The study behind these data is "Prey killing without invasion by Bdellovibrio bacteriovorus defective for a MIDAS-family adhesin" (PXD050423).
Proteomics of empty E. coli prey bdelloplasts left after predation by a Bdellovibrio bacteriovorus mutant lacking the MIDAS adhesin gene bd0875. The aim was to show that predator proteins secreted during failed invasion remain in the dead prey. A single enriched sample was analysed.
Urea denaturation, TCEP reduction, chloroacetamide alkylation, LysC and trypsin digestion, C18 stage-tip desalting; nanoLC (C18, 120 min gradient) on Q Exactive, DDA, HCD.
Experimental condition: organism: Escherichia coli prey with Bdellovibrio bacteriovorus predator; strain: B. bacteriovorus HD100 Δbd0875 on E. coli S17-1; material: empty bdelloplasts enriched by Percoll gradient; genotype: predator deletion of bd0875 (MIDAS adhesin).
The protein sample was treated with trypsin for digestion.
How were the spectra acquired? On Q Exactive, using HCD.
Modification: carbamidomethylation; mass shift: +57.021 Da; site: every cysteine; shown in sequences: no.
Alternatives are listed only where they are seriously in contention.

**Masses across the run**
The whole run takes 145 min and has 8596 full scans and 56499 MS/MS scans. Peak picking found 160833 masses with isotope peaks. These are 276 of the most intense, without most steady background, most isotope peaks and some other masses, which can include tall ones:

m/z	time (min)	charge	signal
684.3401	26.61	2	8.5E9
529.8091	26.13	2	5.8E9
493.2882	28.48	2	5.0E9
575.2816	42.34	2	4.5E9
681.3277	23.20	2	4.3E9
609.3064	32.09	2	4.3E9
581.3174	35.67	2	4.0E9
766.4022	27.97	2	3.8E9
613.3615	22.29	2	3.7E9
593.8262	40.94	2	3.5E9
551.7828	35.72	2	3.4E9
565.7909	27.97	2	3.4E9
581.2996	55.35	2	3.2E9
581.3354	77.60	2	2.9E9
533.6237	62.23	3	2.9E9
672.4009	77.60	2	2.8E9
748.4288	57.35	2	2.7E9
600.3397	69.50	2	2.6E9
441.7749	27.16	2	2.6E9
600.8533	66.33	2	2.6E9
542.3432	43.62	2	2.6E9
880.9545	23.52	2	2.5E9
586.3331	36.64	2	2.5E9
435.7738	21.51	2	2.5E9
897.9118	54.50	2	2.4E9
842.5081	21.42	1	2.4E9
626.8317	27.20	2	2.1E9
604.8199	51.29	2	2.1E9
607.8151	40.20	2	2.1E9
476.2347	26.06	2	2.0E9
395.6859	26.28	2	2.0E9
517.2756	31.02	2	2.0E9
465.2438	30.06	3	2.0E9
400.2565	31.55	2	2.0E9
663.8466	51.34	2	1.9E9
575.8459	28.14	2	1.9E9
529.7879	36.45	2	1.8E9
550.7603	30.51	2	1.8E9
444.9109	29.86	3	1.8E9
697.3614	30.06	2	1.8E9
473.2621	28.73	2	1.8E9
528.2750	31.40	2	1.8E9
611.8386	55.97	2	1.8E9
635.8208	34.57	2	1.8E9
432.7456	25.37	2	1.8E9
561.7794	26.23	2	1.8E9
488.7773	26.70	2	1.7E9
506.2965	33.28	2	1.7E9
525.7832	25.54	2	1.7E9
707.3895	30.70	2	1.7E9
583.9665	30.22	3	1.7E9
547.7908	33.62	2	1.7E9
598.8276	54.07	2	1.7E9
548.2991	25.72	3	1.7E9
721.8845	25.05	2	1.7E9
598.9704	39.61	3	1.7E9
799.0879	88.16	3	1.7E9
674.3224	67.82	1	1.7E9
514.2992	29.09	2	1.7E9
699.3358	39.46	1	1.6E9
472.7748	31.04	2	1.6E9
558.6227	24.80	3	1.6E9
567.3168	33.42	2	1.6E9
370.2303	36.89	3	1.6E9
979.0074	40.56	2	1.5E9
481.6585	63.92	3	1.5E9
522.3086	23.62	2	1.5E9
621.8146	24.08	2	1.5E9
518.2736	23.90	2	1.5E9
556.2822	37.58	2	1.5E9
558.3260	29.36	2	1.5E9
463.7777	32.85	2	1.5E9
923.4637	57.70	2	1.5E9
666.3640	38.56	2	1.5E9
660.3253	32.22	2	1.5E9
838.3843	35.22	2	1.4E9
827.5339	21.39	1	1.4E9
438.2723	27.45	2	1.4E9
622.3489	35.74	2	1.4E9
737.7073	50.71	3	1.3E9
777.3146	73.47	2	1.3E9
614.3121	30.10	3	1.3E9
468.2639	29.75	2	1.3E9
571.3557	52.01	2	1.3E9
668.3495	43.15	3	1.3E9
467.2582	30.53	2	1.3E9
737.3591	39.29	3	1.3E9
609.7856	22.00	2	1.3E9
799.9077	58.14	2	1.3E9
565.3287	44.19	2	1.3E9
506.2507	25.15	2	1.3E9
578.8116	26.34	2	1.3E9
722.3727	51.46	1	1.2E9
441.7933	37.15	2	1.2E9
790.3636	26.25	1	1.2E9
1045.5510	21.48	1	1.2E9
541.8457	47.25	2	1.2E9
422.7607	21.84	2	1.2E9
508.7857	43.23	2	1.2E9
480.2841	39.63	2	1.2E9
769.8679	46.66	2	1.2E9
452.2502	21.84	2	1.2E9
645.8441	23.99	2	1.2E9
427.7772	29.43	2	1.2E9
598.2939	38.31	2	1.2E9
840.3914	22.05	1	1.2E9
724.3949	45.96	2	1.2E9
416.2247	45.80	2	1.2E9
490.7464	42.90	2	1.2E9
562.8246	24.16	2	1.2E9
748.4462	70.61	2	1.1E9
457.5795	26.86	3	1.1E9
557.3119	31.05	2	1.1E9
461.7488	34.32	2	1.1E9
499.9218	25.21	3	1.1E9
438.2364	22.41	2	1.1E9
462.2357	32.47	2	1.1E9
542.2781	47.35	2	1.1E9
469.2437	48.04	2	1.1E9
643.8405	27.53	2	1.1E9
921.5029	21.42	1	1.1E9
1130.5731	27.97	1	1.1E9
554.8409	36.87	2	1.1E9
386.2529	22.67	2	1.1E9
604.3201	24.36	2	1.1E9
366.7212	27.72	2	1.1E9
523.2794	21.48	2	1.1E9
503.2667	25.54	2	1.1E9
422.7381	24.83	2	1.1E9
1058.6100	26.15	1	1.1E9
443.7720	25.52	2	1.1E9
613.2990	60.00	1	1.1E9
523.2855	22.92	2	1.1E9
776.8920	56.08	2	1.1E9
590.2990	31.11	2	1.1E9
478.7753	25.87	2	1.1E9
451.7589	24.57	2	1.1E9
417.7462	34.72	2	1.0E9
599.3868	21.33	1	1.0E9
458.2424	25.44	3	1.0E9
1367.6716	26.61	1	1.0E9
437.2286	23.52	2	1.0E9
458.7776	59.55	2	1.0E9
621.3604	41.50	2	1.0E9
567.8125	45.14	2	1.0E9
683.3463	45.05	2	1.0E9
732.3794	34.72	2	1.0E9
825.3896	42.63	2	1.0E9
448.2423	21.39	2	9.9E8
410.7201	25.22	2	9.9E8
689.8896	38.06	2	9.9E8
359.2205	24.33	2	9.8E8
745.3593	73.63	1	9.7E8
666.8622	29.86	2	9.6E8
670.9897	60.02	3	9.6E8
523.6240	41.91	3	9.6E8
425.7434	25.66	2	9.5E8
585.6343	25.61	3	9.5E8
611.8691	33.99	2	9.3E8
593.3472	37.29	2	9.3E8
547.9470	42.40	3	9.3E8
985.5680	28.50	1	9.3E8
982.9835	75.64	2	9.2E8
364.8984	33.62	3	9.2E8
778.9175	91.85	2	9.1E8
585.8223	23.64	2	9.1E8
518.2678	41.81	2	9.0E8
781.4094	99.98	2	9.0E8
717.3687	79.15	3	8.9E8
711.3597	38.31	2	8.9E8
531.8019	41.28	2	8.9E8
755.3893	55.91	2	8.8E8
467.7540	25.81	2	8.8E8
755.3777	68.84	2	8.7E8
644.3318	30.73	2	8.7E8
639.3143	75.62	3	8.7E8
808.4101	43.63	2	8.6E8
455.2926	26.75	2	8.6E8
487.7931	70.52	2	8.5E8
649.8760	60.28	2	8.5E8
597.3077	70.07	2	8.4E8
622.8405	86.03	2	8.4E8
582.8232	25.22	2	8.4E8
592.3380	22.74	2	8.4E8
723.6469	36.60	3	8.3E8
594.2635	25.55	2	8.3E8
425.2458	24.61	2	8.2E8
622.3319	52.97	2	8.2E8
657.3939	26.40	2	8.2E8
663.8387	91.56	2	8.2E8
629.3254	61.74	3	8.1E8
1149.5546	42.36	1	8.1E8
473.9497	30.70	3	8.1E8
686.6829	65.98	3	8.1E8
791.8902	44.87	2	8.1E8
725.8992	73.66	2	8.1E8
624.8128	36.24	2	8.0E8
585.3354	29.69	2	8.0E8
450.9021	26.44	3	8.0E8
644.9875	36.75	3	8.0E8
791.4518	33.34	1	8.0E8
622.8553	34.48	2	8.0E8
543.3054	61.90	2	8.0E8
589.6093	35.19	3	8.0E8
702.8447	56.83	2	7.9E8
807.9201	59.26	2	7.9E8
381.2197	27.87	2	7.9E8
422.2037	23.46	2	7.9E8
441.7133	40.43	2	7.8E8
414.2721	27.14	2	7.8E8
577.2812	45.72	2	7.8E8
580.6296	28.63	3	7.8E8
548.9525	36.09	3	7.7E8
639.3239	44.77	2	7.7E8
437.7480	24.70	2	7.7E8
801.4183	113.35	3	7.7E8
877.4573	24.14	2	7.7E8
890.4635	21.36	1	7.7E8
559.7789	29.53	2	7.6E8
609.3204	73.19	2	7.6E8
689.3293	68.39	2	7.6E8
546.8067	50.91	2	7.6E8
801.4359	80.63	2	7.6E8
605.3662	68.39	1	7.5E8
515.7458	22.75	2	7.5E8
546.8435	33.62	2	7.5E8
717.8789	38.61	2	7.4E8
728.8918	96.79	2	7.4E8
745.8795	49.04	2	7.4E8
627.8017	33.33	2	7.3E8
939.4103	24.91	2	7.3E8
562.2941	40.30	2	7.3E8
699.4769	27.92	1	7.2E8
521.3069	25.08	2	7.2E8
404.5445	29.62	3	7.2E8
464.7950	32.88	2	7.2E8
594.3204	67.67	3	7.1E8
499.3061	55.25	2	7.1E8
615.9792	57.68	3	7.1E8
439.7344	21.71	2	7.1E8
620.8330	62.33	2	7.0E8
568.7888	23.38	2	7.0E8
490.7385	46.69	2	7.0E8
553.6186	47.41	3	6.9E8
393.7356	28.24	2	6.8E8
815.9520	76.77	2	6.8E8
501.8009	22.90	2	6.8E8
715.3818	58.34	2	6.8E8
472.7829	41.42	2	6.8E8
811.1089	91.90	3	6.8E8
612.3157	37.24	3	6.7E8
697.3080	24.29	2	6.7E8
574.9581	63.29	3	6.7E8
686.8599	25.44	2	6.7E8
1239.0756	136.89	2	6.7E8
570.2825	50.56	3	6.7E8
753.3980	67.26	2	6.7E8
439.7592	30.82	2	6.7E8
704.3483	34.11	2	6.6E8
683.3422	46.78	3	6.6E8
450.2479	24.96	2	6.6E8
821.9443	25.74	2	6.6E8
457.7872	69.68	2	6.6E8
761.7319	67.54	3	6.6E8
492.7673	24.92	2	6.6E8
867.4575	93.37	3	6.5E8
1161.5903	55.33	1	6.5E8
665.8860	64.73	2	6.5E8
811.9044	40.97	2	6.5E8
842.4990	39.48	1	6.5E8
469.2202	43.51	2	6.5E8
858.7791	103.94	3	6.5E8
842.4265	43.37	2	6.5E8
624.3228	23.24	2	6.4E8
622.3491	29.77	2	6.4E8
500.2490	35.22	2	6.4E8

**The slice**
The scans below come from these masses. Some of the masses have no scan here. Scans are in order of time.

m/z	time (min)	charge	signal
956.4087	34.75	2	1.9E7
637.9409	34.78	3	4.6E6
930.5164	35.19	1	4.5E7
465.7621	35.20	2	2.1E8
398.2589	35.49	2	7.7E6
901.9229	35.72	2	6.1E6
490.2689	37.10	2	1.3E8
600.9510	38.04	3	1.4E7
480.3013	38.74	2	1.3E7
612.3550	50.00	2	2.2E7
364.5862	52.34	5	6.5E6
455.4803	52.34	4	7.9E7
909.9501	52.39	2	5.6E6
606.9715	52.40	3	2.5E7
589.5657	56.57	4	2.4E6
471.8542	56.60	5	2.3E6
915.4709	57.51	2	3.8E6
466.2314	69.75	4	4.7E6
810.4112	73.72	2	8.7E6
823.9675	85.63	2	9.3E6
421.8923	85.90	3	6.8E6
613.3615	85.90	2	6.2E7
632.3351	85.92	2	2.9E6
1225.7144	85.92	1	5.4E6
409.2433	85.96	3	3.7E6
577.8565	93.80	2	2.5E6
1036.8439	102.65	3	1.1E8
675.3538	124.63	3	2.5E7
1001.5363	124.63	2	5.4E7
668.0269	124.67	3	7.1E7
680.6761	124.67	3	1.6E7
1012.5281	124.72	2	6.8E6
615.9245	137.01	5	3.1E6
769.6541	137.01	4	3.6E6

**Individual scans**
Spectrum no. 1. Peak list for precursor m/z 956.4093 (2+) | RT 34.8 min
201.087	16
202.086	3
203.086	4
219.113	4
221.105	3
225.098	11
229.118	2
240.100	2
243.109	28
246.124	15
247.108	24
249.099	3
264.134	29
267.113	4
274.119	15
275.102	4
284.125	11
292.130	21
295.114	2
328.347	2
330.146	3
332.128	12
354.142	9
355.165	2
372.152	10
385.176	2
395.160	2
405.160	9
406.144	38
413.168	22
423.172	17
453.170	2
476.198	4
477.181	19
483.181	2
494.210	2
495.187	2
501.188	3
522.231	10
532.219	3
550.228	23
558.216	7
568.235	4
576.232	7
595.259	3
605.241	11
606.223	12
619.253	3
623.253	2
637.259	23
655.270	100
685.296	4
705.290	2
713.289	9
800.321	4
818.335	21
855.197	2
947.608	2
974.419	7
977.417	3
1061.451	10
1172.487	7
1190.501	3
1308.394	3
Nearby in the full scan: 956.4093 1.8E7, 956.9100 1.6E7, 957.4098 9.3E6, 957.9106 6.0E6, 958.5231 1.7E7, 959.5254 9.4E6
Best hit: QYMAEVESGVYPGEEHS
Certainty: confident
Alternative assignments: none close
Fragment assignments: 201.087 AE internal | 203.086 MA internal | 225.098 y_2-H2O+ | 229.118 EV internal | 243.109 y_2+ | 264.134 a_2+ | 274.119 b_2-H2O+ | 275.102 b_2-NH3+ | 284.125 PGE internal | 292.130 b_2+ | 295.114 YM internal | 332.128 MAE internal | 354.142 y_3-H2O+ | 372.152 y_3+ | 405.160 b_3-H2O+ | 406.144 b_3-NH3+ | 413.168 PGEE internal | 423.172 b_3+ | 476.198 b_4-H2O+ | 477.181 b_4-NH3+ | 483.181 y_4-H2O+ | 494.210 b_4+ | 522.231 y_10-H2O++ | 550.228 PGEEH internal | 558.216 y_5+ | 595.259 a_5+ | 605.241 b_5-H2O+ | 606.223 b_5-NH3+ | 623.253 b_5+ | 637.259 y_6-H2O+ | 655.270 y_6+ | 705.290 b_6-NH3+ | 800.321 y_7-H2O+ | 818.335 y_7+ | 974.419 y_9+ | 977.417 b_9-H2O+ | 1061.451 y_10+ | 1172.487 y_11-H2O+ | 1190.501 y_11+

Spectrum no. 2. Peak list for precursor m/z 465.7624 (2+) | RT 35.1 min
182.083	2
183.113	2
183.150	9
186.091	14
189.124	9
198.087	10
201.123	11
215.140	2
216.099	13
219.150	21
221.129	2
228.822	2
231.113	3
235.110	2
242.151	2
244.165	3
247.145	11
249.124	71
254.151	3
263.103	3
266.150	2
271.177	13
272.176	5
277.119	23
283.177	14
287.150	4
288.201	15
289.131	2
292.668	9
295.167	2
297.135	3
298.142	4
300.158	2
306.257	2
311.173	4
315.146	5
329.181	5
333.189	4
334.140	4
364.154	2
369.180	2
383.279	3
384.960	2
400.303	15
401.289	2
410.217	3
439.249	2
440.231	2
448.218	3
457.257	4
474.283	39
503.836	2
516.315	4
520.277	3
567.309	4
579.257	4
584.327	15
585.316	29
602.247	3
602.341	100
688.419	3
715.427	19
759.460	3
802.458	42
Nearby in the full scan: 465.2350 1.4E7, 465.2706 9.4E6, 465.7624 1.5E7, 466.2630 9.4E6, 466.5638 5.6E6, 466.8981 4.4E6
Best hit: GASIQWLR
Certainty: confident
Alternative assignments: none close
Fragment assignments: 183.113 SI-H2O internal | 198.087 b_3-H2O+ | 201.123 SI internal | 216.099 b_3+ | 242.151 IQ internal | 271.177 y_2-NH3+ | 287.150 QW-CO internal | 288.201 y_2+ | 311.173 b_4-H2O+ | 315.146 QW internal | 329.181 b_4+ | 474.283 y_3+ | 584.327 y_4-H2O+ | 585.316 y_4-NH3+ | 602.341 y_4+ | 715.427 y_5+ | 802.458 y_6+

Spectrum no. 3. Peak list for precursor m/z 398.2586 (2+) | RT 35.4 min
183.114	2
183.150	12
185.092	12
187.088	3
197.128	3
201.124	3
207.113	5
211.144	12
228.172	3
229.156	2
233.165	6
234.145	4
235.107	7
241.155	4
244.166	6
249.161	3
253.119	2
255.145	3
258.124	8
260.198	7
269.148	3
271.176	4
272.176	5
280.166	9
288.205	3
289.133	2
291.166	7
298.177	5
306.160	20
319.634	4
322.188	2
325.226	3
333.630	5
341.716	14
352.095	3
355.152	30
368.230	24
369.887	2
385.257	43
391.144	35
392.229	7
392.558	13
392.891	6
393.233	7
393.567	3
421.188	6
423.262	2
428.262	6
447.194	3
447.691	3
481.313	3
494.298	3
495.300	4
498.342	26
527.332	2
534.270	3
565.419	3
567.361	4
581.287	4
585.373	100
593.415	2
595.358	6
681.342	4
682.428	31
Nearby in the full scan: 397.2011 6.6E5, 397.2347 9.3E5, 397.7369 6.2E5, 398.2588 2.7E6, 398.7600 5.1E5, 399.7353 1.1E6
Best hit: LPSLPLR
Certainty: confident
Alternative assignments: none close
Fragment assignments: 183.114 SL-H2O internal | 183.150 a_2+ | 185.092 PS internal | 201.124 SL internal | 211.144 b_2+ | 271.176 y_2-NH3+ | 280.166 b_3-H2O+ | 288.205 y_2+ | 298.177 b_3+ | 341.716 y_6++ | 368.230 y_3-NH3+ | 385.257 y_3+ | 481.313 y_4-NH3+ | 498.342 y_4+ | 567.361 y_5-H2O+ | 585.373 y_5+ | 682.428 y_6+

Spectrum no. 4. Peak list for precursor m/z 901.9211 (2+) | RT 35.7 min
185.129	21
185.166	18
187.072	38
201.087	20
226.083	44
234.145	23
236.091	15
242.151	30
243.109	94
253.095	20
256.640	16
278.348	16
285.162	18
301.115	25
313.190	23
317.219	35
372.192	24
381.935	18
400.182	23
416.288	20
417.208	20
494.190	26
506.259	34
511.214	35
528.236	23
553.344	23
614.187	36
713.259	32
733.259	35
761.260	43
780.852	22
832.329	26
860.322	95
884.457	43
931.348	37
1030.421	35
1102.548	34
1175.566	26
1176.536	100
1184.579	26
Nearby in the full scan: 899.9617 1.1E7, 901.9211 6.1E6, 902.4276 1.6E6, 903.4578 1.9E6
Best hit: VGENQVFDDMDHVAVK
Certainty: probable
Alternative assignments: none close
Fragment assignments: 301.115 GEN internal | 317.219 y_3+ | 400.182 b_4+ | 416.288 y_4+ | 511.214 b_5-NH3+ | 528.236 b_5+ | 553.344 y_5+ | 1176.536 y_10+

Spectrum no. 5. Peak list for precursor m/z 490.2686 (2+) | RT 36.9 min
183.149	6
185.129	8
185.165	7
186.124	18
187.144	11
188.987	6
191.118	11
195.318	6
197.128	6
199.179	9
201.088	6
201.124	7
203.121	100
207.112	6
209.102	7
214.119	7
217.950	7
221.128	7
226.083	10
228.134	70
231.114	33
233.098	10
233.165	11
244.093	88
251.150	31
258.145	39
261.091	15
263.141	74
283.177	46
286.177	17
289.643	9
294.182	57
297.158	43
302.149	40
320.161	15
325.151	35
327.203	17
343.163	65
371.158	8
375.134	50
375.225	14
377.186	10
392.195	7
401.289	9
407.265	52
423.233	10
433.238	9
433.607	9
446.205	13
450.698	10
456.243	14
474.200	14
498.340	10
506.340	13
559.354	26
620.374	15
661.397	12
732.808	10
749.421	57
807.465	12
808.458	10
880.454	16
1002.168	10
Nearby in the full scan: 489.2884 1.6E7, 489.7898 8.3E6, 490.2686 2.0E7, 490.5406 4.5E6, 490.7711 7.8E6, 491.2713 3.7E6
Best hit: MDQVVIFK
Certainty: possible
Alternative assignments: none close
Fragment assignments: 294.182 y_2+ | 375.134 b_3+ | 407.265 y_3+ | 446.205 a_4+ | 474.200 b_4+ | 506.340 y_4+

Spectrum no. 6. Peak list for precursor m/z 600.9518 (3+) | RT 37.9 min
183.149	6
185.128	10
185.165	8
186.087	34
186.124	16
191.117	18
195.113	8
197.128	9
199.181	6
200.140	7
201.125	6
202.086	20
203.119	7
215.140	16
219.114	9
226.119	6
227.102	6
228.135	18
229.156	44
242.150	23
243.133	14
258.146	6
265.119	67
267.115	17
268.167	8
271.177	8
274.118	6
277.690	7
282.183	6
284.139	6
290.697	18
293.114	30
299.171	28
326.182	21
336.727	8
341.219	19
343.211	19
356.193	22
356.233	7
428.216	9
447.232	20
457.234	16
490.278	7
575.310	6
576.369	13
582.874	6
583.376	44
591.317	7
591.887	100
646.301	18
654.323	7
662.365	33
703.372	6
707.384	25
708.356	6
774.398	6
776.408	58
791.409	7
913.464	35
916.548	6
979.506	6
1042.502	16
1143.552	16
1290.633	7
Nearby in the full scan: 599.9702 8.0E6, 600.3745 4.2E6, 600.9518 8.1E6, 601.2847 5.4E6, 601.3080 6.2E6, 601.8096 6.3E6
Best hit: YEAFFTEHNATFPAR
Certainty: confident
Alternative assignments: none close
Fragment assignments: 265.119 a_2+ | 293.114 b_2+ | 326.182 y_3-NH3+ | 343.211 y_3+ | 457.234 y_8++ | 490.278 y_4+ | 591.317 y_5+ | 662.365 y_6+ | 776.408 y_7+ | 913.464 y_8+ | 1042.502 y_9+ | 1143.552 y_10+ | 1290.633 y_11+

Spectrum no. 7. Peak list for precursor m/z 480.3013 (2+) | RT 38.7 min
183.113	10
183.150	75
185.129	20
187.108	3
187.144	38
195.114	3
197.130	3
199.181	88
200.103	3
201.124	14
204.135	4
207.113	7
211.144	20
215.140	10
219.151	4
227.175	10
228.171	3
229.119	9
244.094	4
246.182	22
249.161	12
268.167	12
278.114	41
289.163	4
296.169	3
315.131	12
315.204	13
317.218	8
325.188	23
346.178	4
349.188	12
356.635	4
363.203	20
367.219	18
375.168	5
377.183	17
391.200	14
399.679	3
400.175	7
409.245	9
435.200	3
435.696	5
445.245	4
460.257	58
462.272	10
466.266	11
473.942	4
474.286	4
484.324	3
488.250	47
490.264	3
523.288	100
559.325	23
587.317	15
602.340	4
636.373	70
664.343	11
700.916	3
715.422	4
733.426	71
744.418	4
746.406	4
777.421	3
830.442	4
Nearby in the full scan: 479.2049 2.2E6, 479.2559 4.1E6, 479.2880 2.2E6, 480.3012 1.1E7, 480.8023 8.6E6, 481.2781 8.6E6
Best hit: LIPLGGYVK
Certainty: confident
Alternative assignments: none close
Fragment assignments: 199.181 a_2+ | 227.175 b_2+ | 228.171 y_2-H2O+ | 246.182 y_2+ | 268.167 PLG internal | 278.114 GGY internal | 325.188 PLGG internal | 367.219 y_7++ | 377.183 GGYV internal | 391.200 LGGY internal | 409.245 y_3+ | 466.266 y_4+ | 488.250 PLGGY internal | 523.288 y_5+ | 587.317 PLGGYV internal | 636.373 y_6+ | 733.426 y_7+

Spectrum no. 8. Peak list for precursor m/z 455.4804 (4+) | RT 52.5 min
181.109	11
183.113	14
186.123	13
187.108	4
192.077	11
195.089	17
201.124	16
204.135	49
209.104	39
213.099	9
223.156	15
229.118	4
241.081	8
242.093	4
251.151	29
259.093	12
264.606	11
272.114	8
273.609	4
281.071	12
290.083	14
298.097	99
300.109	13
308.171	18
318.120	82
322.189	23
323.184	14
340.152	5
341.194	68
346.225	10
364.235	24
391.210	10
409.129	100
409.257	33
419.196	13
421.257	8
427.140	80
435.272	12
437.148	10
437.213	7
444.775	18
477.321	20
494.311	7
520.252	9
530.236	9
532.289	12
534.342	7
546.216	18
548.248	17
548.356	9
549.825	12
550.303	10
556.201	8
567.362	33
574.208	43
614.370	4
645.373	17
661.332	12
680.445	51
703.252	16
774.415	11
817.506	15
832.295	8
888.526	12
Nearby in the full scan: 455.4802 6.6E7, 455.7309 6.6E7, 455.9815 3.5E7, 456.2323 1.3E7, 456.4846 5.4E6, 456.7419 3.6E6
Best hit: HCEFEEVAHLLIHGK
Certainty: confident
Alternative assignments: none close
Fragment assignments: 181.109 AH-CO internal | 186.123 y_2-H2O+ | 187.108 y_2-NH3+ | 195.089 HG internal | 201.124 EV-CO internal | 204.135 y_2+ | 209.104 AH internal | 223.156 HL-CO internal | 229.118 EV internal | 241.081 EE-H2O internal | 251.151 HL internal | 259.093 EE internal | 290.083 CE internal | 298.097 b_2+ | 308.171 VAH internal | 322.189 AHL internal | 323.184 y_3-H2O+ | 341.194 y_3+ | 364.235 HLL internal | 409.129 b_3-H2O+ | 409.257 y_7++ | 421.257 VAHL internal | 427.140 b_3+ | 435.272 AHLL internal | 437.148 CEF internal | 437.213 EVAH internal | 444.775 y_8++ | 477.321 HLLI internal | 494.311 y_9++ | 546.216 a_4+ | 549.825 y_10-H2O++ | 556.201 b_4-H2O+ | 567.362 y_5+ | 574.208 b_4+ | 680.445 y_6+ | 703.252 b_5+ | 817.506 y_7+ | 832.295 b_6+

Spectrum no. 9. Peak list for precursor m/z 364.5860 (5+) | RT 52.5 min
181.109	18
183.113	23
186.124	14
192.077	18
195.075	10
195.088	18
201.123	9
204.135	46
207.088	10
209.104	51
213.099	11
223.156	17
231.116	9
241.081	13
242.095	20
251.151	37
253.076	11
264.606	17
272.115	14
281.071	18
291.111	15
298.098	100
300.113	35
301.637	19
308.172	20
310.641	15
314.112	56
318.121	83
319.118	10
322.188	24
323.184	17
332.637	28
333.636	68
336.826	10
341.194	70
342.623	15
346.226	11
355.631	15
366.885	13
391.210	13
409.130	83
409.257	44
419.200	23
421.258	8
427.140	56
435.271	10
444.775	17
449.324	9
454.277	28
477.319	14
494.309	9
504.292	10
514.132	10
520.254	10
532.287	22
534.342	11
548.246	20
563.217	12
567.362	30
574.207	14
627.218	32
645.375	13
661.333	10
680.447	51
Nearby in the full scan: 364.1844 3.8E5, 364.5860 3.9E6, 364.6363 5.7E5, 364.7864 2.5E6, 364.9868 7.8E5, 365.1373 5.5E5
Same neutral mass as scan 8, in a different charge state and at about the same time. Shared peaks include that scan's b_4+, y_2+, y_3+, y_5+, y_6+, y_7++, y_8++ and y_9++.
Best hit: HCEFEEVAHLLIHGK
Certainty: confident
Alternative assignments: none close
Fragment assignments: 186.124 y_2-H2O+ | 204.135 y_2+ | 298.098 b_2+ | 308.172 VAH internal | 322.188 AHL internal | 323.184 y_3-H2O+ | 341.194 y_3+ | 409.130 b_3-H2O+ | 409.257 y_7++ | 421.258 VAHL internal | 427.140 b_3+ | 435.271 AHLL internal | 444.775 y_8++ | 454.277 y_4+ | 477.319 HLLI internal | 494.309 y_9++ | 567.362 y_5+ | 574.207 b_4+ | 680.447 y_6+

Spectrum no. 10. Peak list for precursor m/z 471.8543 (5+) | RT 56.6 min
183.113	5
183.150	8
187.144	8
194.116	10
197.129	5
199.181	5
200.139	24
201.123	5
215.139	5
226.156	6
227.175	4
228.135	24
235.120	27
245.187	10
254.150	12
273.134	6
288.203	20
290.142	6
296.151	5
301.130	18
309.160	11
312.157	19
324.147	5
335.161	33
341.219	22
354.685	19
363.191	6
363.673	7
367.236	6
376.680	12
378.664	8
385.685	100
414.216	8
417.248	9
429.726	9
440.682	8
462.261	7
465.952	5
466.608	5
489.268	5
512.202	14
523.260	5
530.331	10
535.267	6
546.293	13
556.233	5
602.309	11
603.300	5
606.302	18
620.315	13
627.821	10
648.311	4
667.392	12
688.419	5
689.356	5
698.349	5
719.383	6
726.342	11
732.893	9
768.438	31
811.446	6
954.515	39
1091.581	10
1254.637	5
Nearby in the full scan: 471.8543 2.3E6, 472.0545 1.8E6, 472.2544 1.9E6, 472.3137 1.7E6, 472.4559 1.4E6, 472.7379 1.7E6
Best hit: ATVPHTIGNPLYHWTHLELR
Certainty: probable
Alternative assignments: none close
Fragment assignments: 254.150 b_3-H2O+ | 288.203 y_2+ | 414.216 LYH internal | 417.248 y_3+ | 530.331 y_4+ | 546.293 y_8++ | 620.315 PHTIGN internal | 627.821 y_9++ | 667.392 y_5+ | 732.893 y_11++ | 768.438 y_6+ | 954.515 y_7+ | 1091.581 y_8+ | 1254.637 y_9+

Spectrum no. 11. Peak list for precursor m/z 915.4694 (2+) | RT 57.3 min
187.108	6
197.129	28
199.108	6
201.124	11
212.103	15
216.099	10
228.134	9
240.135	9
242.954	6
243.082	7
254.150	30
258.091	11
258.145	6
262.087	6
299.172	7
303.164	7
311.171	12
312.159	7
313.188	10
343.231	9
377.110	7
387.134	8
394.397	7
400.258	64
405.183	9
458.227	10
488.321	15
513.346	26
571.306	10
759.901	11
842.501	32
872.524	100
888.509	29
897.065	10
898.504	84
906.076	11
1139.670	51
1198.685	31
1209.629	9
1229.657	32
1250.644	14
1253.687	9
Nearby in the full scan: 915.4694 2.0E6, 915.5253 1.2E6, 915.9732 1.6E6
Best hit: VTGM[Oxidation]GDNPSLSELIGPVK
Certainty: confident
Alternative assignments: none close
Fragment assignments: 201.124 b_2+ | 240.135 b_3-H2O+ | 254.150 GPV internal | 258.145 b_3+ | 262.087 GM[Oxidation]G internal | 343.231 y_3+ | 400.258 y_4+ | 405.183 b_4+ | 513.346 y_5+ | 842.501 y_8+ | 1139.670 y_11+

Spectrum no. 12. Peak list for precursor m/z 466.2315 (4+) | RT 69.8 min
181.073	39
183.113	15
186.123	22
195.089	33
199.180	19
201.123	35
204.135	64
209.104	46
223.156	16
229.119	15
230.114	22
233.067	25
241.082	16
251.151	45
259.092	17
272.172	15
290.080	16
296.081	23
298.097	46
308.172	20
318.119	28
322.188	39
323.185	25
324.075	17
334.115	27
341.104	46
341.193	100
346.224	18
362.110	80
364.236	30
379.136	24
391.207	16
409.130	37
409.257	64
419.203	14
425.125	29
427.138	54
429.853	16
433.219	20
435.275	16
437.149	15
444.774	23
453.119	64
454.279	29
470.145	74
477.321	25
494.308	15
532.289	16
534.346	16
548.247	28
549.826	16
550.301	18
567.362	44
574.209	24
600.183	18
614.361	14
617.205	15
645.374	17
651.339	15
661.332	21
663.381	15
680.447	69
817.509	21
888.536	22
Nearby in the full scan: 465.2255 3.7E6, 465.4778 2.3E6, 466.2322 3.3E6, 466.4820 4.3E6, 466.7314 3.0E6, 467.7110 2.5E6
Relative to scan 9, the neutral mass is about 43.00 Da heavier. The peaks in common include scan 9's y_2+, y_3+, y_4+, y_5+, y_6+, y_7++, y_8++ and y_9++. Shifted by that mass: scan 9's b_2+ to 341.104, b_3+ to 470.145.
Best hit: [Carbamyl]-HCEFEEVAHLLIHGK
Certainty: probable
Alternative assignments: none close
Fragment assignments: 181.073 b_1+ | 186.123 y_2-H2O+ | 204.135 y_2+ | 308.172 VAH internal | 322.188 AHL internal | 323.185 y_3-H2O+ | 341.104 b_2+ | 341.193 y_3+ | 364.236 HLL internal | 409.257 y_7++ | 435.275 AHLL internal | 437.149 CEF internal | 444.774 y_8++ | 454.279 y_4+ | 470.145 b_3+ | 477.321 HLLI internal | 494.308 y_9++ | 549.826 y_10-H2O++ | 567.362 y_5+ | 680.447 y_6+ | 817.509 y_7+ | 888.536 y_8+

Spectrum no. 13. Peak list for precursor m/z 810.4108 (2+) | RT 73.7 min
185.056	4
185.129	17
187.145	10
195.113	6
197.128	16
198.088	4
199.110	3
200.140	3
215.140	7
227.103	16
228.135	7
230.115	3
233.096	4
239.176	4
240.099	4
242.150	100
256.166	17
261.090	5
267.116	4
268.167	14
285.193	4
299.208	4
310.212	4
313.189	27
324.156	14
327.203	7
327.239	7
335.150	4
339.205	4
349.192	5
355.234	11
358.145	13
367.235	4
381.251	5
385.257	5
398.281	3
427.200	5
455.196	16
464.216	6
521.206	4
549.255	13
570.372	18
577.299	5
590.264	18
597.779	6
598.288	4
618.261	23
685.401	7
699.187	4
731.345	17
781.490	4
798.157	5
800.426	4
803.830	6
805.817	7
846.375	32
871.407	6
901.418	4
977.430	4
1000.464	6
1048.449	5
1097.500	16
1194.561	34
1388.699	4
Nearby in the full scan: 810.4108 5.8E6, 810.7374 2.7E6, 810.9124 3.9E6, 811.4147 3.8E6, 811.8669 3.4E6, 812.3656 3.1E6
Best hit: AVAIAPPEMYIDMAK
Certainty: confident
Alternative assignments: none close
Fragment assignments: 200.140 y_2-H2O+ | 242.150 b_3+ | 256.166 AIA internal | 324.156 PPE internal | 327.239 a_4+ | 349.192 y_3+ | 355.234 b_4+ | 358.145 PEM internal | 427.200 y_7-H2O++ | 455.196 PPEM internal | 464.216 y_4+ | 521.206 PEMY internal | 549.255 y_9++ | 577.299 y_5+ | 597.779 y_10++ | 618.261 PPEMY internal | 731.345 PPEMYI internal | 871.407 y_7+ | 1000.464 y_8+ | 1097.500 y_9+ | 1194.561 y_10+

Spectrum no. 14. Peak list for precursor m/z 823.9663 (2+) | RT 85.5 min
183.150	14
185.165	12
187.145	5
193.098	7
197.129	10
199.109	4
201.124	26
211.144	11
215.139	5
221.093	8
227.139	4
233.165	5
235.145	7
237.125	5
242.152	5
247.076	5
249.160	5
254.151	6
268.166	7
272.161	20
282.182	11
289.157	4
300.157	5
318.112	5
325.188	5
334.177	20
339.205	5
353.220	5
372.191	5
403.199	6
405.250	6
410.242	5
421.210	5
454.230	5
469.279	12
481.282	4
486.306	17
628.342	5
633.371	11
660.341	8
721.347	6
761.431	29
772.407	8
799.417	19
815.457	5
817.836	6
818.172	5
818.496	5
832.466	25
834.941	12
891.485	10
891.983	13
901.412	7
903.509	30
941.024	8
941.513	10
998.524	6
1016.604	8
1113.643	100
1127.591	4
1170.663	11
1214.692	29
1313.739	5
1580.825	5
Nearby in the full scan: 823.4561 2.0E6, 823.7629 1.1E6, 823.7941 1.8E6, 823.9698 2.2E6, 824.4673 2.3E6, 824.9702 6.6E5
Best hit: LGYVTPLAAGAFPLTR
Certainty: confident
Alternative assignments: none close
Fragment assignments: 183.150 PL-CO internal | 187.145 LT-CO internal | 193.098 GY-CO internal | 197.129 LT-H2O internal | 199.109 TP internal | 201.124 VT internal | 211.144 PL internal | 215.139 LT internal | 221.093 GY internal | 282.182 PLA internal | 334.177 b_3+ | 353.220 PLAA internal | 410.242 PLAAG internal | 421.210 GYVT internal | 469.279 y_4-NH3+ | 486.306 y_4+ | 633.371 y_5+ | 761.431 y_7+ | 815.457 b_8+ | 832.466 y_8+ | 903.509 y_9+ | 1016.604 y_10+ | 1113.643 y_11+ | 1214.692 y_12+ | 1313.739 y_13+

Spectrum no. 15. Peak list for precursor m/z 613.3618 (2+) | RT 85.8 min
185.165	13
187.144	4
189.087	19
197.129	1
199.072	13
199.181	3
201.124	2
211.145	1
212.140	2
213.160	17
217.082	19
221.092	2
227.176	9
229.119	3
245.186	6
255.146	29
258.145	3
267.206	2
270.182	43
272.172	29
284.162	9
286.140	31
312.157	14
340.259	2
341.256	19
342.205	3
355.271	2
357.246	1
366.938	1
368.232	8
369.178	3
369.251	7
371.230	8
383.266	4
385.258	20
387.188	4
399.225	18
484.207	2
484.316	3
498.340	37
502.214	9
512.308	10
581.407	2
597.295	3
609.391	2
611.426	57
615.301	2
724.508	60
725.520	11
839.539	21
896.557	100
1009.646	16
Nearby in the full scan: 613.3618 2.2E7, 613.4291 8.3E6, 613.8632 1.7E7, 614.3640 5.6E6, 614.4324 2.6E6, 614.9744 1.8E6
Best hit: DTIGDIIILPR
Certainty: confident
Alternative assignments: none close
Fragment assignments: 189.087 a_2+ | 199.072 b_2-H2O+ | 199.181 II-CO internal | 201.124 DI-CO internal | 211.145 LP internal | 217.082 b_2+ | 227.176 II internal | 229.119 DI internal | 255.146 y_2-NH3+ | 272.172 y_2+ | 286.140 IGD internal | 312.157 b_3-H2O+ | 340.259 III internal | 342.205 DII internal | 368.232 y_3-NH3+ | 369.178 b_4-H2O+ | 385.258 y_3+ | 387.188 b_4+ | 399.225 IGDI internal | 484.207 b_5-H2O+ | 498.340 y_4+ | 502.214 b_5+ | 597.295 b_6-H2O+ | 611.426 y_5+ | 615.301 b_6+ | 724.508 y_6+ | 839.539 y_7+ | 896.557 y_8+ | 1009.646 y_9+

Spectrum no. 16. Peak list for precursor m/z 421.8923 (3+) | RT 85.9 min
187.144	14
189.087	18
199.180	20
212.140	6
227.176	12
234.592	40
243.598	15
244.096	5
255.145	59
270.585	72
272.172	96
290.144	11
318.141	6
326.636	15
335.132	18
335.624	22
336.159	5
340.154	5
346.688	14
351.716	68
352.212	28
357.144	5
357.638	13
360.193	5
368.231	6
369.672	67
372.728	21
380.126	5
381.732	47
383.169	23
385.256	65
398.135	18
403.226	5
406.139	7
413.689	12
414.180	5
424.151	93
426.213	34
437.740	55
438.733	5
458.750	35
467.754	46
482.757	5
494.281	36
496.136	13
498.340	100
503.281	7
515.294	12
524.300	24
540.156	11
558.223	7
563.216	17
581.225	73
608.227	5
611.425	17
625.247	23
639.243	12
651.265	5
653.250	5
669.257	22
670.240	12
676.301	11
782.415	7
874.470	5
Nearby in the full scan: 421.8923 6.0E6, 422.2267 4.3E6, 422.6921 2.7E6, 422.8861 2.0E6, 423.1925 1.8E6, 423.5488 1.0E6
Compared with scan 15, the neutral mass is about 37.95 Da heavier. The peaks in common include scan 15's y_2+, y_3+, y_4+ and y_5+. Shifted by that mass: that scan's b_5+ to 540.156, b_6+ to 653.250.
Best hit: DTIGDIIILPR plus a calcium ion in place of two protons (+37.947 Da), site not determined
Certainty: probable
Alternative assignments: none close
Fragment assignments: 189.087 a_2+ | 255.145 y_2-NH3+ | 272.172 y_2+ | 368.231 y_3-NH3+ | 385.256 y_3+ | 458.750 y_8-H2O++ | 467.754 y_8++ | 498.340 y_4+ | 515.294 y_9-H2O++ | 524.300 y_9++ | 540.156 b_5+ | 611.425 y_5+ | 625.247 a_6+ | 653.250 b_6+

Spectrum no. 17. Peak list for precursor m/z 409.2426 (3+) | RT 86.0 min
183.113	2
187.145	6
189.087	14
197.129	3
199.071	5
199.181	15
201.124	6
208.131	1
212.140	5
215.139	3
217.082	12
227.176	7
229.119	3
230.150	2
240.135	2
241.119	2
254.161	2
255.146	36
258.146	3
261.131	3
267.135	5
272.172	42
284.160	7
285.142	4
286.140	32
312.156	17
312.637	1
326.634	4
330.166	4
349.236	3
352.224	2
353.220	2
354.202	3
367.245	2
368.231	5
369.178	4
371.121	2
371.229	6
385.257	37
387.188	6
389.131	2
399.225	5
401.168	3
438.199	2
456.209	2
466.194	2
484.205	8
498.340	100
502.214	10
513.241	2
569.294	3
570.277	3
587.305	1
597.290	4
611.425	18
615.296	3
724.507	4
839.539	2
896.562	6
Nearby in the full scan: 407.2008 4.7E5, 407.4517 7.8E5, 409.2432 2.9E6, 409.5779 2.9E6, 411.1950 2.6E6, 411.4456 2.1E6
Same neutral mass as scan 15, in a different charge state and at about the same time. The peaks in common include scan 15's b_6+, y_2+, y_3+, y_4+, y_5+, y_6+, y_7+ and y_8+.
Best hit: DTIGDIIILPR
Certainty: confident
Alternative assignments: none close
Fragment assignments: 187.145 TI-CO internal | 189.087 a_2+ | 197.129 TI-H2O internal | 199.071 b_2-H2O+ | 199.181 II-CO internal | 201.124 DI-CO internal | 215.139 TI internal | 217.082 b_2+ | 227.176 II internal | 229.119 DI internal | 254.161 y_2-H2O+ | 255.146 y_2-NH3+ | 272.172 y_2+ | 286.140 IGD internal | 312.156 b_3-H2O+ | 330.166 b_3+ | 367.245 y_3-H2O+ | 368.231 y_3-NH3+ | 369.178 b_4-H2O+ | 385.257 y_3+ | 387.188 b_4+ | 399.225 IGDI internal | 484.205 b_5-H2O+ | 498.340 y_4+ | 502.214 b_5+ | 587.305 a_6+ | 597.290 b_6-H2O+ | 611.425 y_5+ | 615.296 b_6+ | 724.507 y_6+ | 839.539 y_7+ | 896.562 y_8+

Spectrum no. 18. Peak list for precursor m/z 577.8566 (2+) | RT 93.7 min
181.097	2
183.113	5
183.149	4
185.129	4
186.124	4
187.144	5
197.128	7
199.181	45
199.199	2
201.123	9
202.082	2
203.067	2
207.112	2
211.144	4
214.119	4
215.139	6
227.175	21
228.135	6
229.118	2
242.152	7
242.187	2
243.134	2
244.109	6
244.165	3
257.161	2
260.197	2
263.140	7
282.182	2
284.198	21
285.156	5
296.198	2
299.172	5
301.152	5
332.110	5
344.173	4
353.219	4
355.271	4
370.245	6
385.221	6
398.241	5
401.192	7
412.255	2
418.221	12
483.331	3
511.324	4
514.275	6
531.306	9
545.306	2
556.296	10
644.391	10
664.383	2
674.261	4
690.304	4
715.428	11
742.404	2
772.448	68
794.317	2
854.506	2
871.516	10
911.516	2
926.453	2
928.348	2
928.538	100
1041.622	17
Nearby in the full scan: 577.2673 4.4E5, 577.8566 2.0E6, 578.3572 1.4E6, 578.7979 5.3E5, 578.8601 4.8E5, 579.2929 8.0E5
Best hit: ILGVGALIGWR
Certainty: confident
Alternative assignments: none close
Fragment assignments: 185.129 AL internal | 199.181 a_2+ | 214.119 GVG internal | 227.175 b_2+ | 228.135 VGA internal | 242.152 GAL internal | 244.109 GW internal | 284.198 b_3+ | 285.156 GVGA internal | 344.173 y_2-NH3+ | 401.192 y_3-NH3+ | 418.221 y_3+ | 483.331 a_6+ | 511.324 b_6+ | 514.275 y_4-NH3+ | 531.306 y_4+ | 644.391 y_5+ | 715.428 y_6+ | 772.448 y_7+ | 871.516 y_8+ | 911.516 y_9-NH3+ | 928.538 y_9+ | 1041.622 y_10+

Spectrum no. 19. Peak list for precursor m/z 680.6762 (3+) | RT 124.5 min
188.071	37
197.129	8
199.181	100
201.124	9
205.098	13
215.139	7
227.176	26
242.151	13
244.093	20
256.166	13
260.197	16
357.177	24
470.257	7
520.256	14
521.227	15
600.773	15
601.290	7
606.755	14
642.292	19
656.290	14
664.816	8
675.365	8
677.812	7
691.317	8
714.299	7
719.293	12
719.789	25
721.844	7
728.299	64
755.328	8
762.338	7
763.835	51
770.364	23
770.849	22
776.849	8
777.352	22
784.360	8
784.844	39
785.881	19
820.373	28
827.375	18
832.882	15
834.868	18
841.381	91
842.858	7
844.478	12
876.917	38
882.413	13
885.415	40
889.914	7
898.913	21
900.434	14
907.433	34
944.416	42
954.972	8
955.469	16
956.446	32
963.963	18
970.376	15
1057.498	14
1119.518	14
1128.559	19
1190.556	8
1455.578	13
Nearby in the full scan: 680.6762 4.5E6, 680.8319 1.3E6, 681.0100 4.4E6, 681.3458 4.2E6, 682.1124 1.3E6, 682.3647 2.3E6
Best hit: no confident match

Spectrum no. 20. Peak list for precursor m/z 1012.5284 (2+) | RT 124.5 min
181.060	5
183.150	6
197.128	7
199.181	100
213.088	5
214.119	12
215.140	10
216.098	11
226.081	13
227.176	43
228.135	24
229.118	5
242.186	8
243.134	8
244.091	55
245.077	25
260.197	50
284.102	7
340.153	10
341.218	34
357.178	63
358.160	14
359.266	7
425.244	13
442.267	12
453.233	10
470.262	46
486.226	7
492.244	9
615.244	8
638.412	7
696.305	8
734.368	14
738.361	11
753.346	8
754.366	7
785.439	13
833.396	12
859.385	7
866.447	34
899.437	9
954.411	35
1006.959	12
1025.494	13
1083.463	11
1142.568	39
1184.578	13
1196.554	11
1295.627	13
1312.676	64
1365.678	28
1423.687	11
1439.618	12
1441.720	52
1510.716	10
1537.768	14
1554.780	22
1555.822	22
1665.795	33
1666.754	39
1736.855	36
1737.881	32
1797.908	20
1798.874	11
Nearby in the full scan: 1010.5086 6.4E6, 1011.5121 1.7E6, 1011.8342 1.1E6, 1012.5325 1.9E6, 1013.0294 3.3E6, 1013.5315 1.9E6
Best hit: IINELEGIFEGAGWNVIK with a sodium ion in place of a proton (+21.982 Da); the site is not settled
Certainty: probable
Alternative assignments: none close
Fragment assignments: 199.181 a_2+ | 214.119 NV internal | 215.140 EL-CO internal | 216.098 NE-CO internal | 226.081 NE-H2O internal | 227.176 b_2+ | 228.135 IN internal | 242.186 y_2-H2O+ | 243.134 EL internal | 244.091 NE internal | 260.197 y_2+ | 341.218 b_3+ | 357.178 INE internal | 359.266 y_3+ | 442.267 a_4+ | 453.233 b_4-NH3+ | 470.262 b_4+ | 899.437 y_16++ | 1142.568 y_10+ | 1295.627 y_12-NH3+ | 1312.676 y_12+ | 1365.678 b_13+ | 1423.687 y_13-H2O+ | 1441.720 y_13+ | 1537.768 y_14-NH3+ | 1554.780 y_14+ | 1665.795 b_15+ | 1797.908 y_16+

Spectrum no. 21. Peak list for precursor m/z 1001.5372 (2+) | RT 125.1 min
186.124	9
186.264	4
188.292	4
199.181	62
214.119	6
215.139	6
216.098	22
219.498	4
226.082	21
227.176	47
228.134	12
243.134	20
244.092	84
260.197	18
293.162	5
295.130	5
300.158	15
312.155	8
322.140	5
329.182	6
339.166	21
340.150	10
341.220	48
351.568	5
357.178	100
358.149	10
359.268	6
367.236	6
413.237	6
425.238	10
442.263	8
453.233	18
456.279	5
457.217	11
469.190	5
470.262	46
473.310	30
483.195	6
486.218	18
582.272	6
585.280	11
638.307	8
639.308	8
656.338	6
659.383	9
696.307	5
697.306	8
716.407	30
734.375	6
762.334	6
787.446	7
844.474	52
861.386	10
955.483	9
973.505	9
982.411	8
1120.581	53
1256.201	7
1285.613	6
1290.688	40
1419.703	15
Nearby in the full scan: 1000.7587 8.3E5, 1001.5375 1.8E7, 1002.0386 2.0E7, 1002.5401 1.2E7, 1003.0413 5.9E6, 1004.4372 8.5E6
Against scan 20, this peptide measures about 21.98 Da lighter. Recurring here: that scan's b_2+, b_3+, b_4+, y_2+ and y_3+. Moved by the same mass: that scan's y_10+ to 1120.581, y_12+ to 1290.688.
Best hit: IINELEGIFEGAGWNVIK
Certainty: confident
Alternative assignments: none close
Fragment assignments: 186.124 NV-CO internal | 199.181 a_2+ | 214.119 NV internal | 215.139 EL-CO internal | 216.098 NE-CO internal | 226.082 NE-H2O internal | 227.176 b_2+ | 228.134 IN internal | 243.134 EL internal | 244.092 NE internal | 260.197 y_2+ | 300.158 LEG internal | 339.166 INE-H2O internal | 341.220 b_3+ | 357.178 INE internal | 358.149 GWN internal | 359.268 y_3+ | 413.237 LEGI internal | 453.233 b_4-NH3+ | 456.279 y_4-NH3+ | 457.217 GWNV internal | 470.262 b_4+ | 473.310 y_4+ | 486.218 NELE internal | 659.383 y_5+ | 716.407 y_6+ | 787.446 y_7+ | 844.474 y_8+ | 973.505 y_9+ | 1120.581 y_10+ | 1290.688 y_12+ | 1419.703 y_13+

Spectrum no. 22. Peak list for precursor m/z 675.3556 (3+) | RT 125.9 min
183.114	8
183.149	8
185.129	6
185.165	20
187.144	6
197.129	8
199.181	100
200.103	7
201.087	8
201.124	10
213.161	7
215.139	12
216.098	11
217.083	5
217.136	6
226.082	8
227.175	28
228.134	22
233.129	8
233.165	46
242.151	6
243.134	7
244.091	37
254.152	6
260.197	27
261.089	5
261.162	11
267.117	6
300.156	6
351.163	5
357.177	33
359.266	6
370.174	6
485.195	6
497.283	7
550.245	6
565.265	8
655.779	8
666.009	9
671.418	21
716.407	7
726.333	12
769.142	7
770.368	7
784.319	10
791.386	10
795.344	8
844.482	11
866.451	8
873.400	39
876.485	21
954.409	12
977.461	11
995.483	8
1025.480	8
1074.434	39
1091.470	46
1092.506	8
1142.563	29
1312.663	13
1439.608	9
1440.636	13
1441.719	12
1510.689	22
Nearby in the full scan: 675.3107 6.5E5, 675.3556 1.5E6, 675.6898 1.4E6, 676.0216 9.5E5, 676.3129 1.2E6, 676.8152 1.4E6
Same neutral mass as scan 20, at another charge. Recurring here: scan 20's b_2+, y_2+, y_3+, y_10+, y_12+ and y_13+.
Best hit: IINELEGIFEGAGWNVIK + a sodium ion in place of a proton (+21.982 Da) (site open)
Certainty: probable
Alternative assignments: none close
Fragment assignments: 199.181 a_2+ | 227.175 b_2+ | 260.197 y_2+ | 300.156 LEG internal | 357.177 INE internal | 359.266 y_3+ | 716.407 y_6+ | 844.482 y_8+ | 995.483 y_9+ | 1142.563 y_10+ | 1312.663 y_12+ | 1441.719 y_13+

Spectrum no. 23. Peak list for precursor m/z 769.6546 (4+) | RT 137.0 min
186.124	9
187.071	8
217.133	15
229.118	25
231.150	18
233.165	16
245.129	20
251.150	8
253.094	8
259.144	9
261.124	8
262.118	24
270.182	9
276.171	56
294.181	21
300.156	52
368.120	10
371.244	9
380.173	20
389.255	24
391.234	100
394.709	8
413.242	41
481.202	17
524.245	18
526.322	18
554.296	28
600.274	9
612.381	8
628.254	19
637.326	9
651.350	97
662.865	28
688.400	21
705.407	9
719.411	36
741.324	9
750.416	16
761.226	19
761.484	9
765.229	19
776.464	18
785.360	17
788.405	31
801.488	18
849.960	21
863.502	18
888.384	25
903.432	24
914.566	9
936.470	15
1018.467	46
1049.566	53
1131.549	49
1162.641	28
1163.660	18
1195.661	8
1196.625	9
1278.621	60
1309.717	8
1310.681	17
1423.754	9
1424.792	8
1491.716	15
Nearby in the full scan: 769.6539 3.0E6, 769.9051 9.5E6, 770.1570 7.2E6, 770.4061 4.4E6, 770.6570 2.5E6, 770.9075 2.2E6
Best hit: FKLDALLIHSGELFNVFLDDHPYPFK
Certainty: confident
Alternative assignments: none close
Fragment assignments: 186.124 b_3-H2O++ | 187.071 DA internal | 217.133 PF-CO internal | 229.118 LD internal | 245.129 PF internal | 251.150 IH internal | 253.094 DH internal | 259.144 b_2-NH3+ | 261.124 PY internal | 262.118 FN internal | 276.171 b_2+ | 294.181 y_2+ | 300.156 LDA internal | 368.120 DDH internal | 371.244 b_3-H2O+ | 389.255 b_3+ | 391.234 y_3+ | 394.709 y_6++ | 413.242 LDAL internal | 481.202 LDDH internal | 526.322 b_9++ | 554.296 y_4+ | 651.350 y_5+ | 662.865 b_12++ | 688.400 b_6+ | 719.411 b_13++ | 788.405 y_6+ | 801.488 b_7+ | 849.960 b_15++ | 903.432 y_7+ | 914.566 b_8+ | 1018.467 y_8+ | 1131.549 y_9+ | 1195.661 b_11+ | 1278.621 y_10+ | 1491.716 y_12+

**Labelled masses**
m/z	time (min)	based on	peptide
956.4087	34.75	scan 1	QYMAEVESGVYPGEEHS
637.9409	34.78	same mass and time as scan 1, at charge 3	QYMAEVESGVYPGEEHS
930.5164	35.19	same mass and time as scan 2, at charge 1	GASIQWLR
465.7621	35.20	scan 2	GASIQWLR
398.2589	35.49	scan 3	LPSLPLR
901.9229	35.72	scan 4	VGENQVFDDMDHVAVK
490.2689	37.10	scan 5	MDQVVIFK (only a guess)
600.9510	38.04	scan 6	YEAFFTEHNATFPAR
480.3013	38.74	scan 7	LIPLGGYVK
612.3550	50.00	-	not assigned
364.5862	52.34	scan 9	HCEFEEVAHLLIHGK
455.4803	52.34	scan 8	HCEFEEVAHLLIHGK
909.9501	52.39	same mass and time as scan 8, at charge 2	HCEFEEVAHLLIHGK
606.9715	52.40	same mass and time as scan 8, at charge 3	HCEFEEVAHLLIHGK
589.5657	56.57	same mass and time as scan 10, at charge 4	ATVPHTIGNPLYHWTHLELR
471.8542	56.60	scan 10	ATVPHTIGNPLYHWTHLELR
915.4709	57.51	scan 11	VTGM[Oxidation]GDNPSLSELIGPVK
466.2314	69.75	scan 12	[Carbamyl]-HCEFEEVAHLLIHGK
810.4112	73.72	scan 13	AVAIAPPEMYIDMAK
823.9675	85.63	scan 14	LGYVTPLAAGAFPLTR
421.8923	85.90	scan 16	DTIGDIIILPR plus a calcium ion in place of two protons (+37.947 Da), site not determined
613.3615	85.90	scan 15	DTIGDIIILPR
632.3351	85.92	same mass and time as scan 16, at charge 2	DTIGDIIILPR and a calcium ion in place of two protons (+37.947 Da), position not fixed by the fragments
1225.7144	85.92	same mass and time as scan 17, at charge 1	DTIGDIIILPR
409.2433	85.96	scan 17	DTIGDIIILPR
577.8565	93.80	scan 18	ILGVGALIGWR
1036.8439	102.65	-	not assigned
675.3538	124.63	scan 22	IINELEGIFEGAGWNVIK plus a sodium ion in place of a proton (+21.982 Da), site not determined
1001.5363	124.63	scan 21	IINELEGIFEGAGWNVIK
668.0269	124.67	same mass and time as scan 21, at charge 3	IINELEGIFEGAGWNVIK
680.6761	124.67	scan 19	not assigned
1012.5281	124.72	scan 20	IINELEGIFEGAGWNVIK with a sodium ion in place of a proton (+21.982 Da) (unlocalised)
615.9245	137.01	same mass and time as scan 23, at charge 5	FKLDALLIHSGELFNVFLDDHPYPFK
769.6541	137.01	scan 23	FKLDALLIHSGELFNVFLDDHPYPFK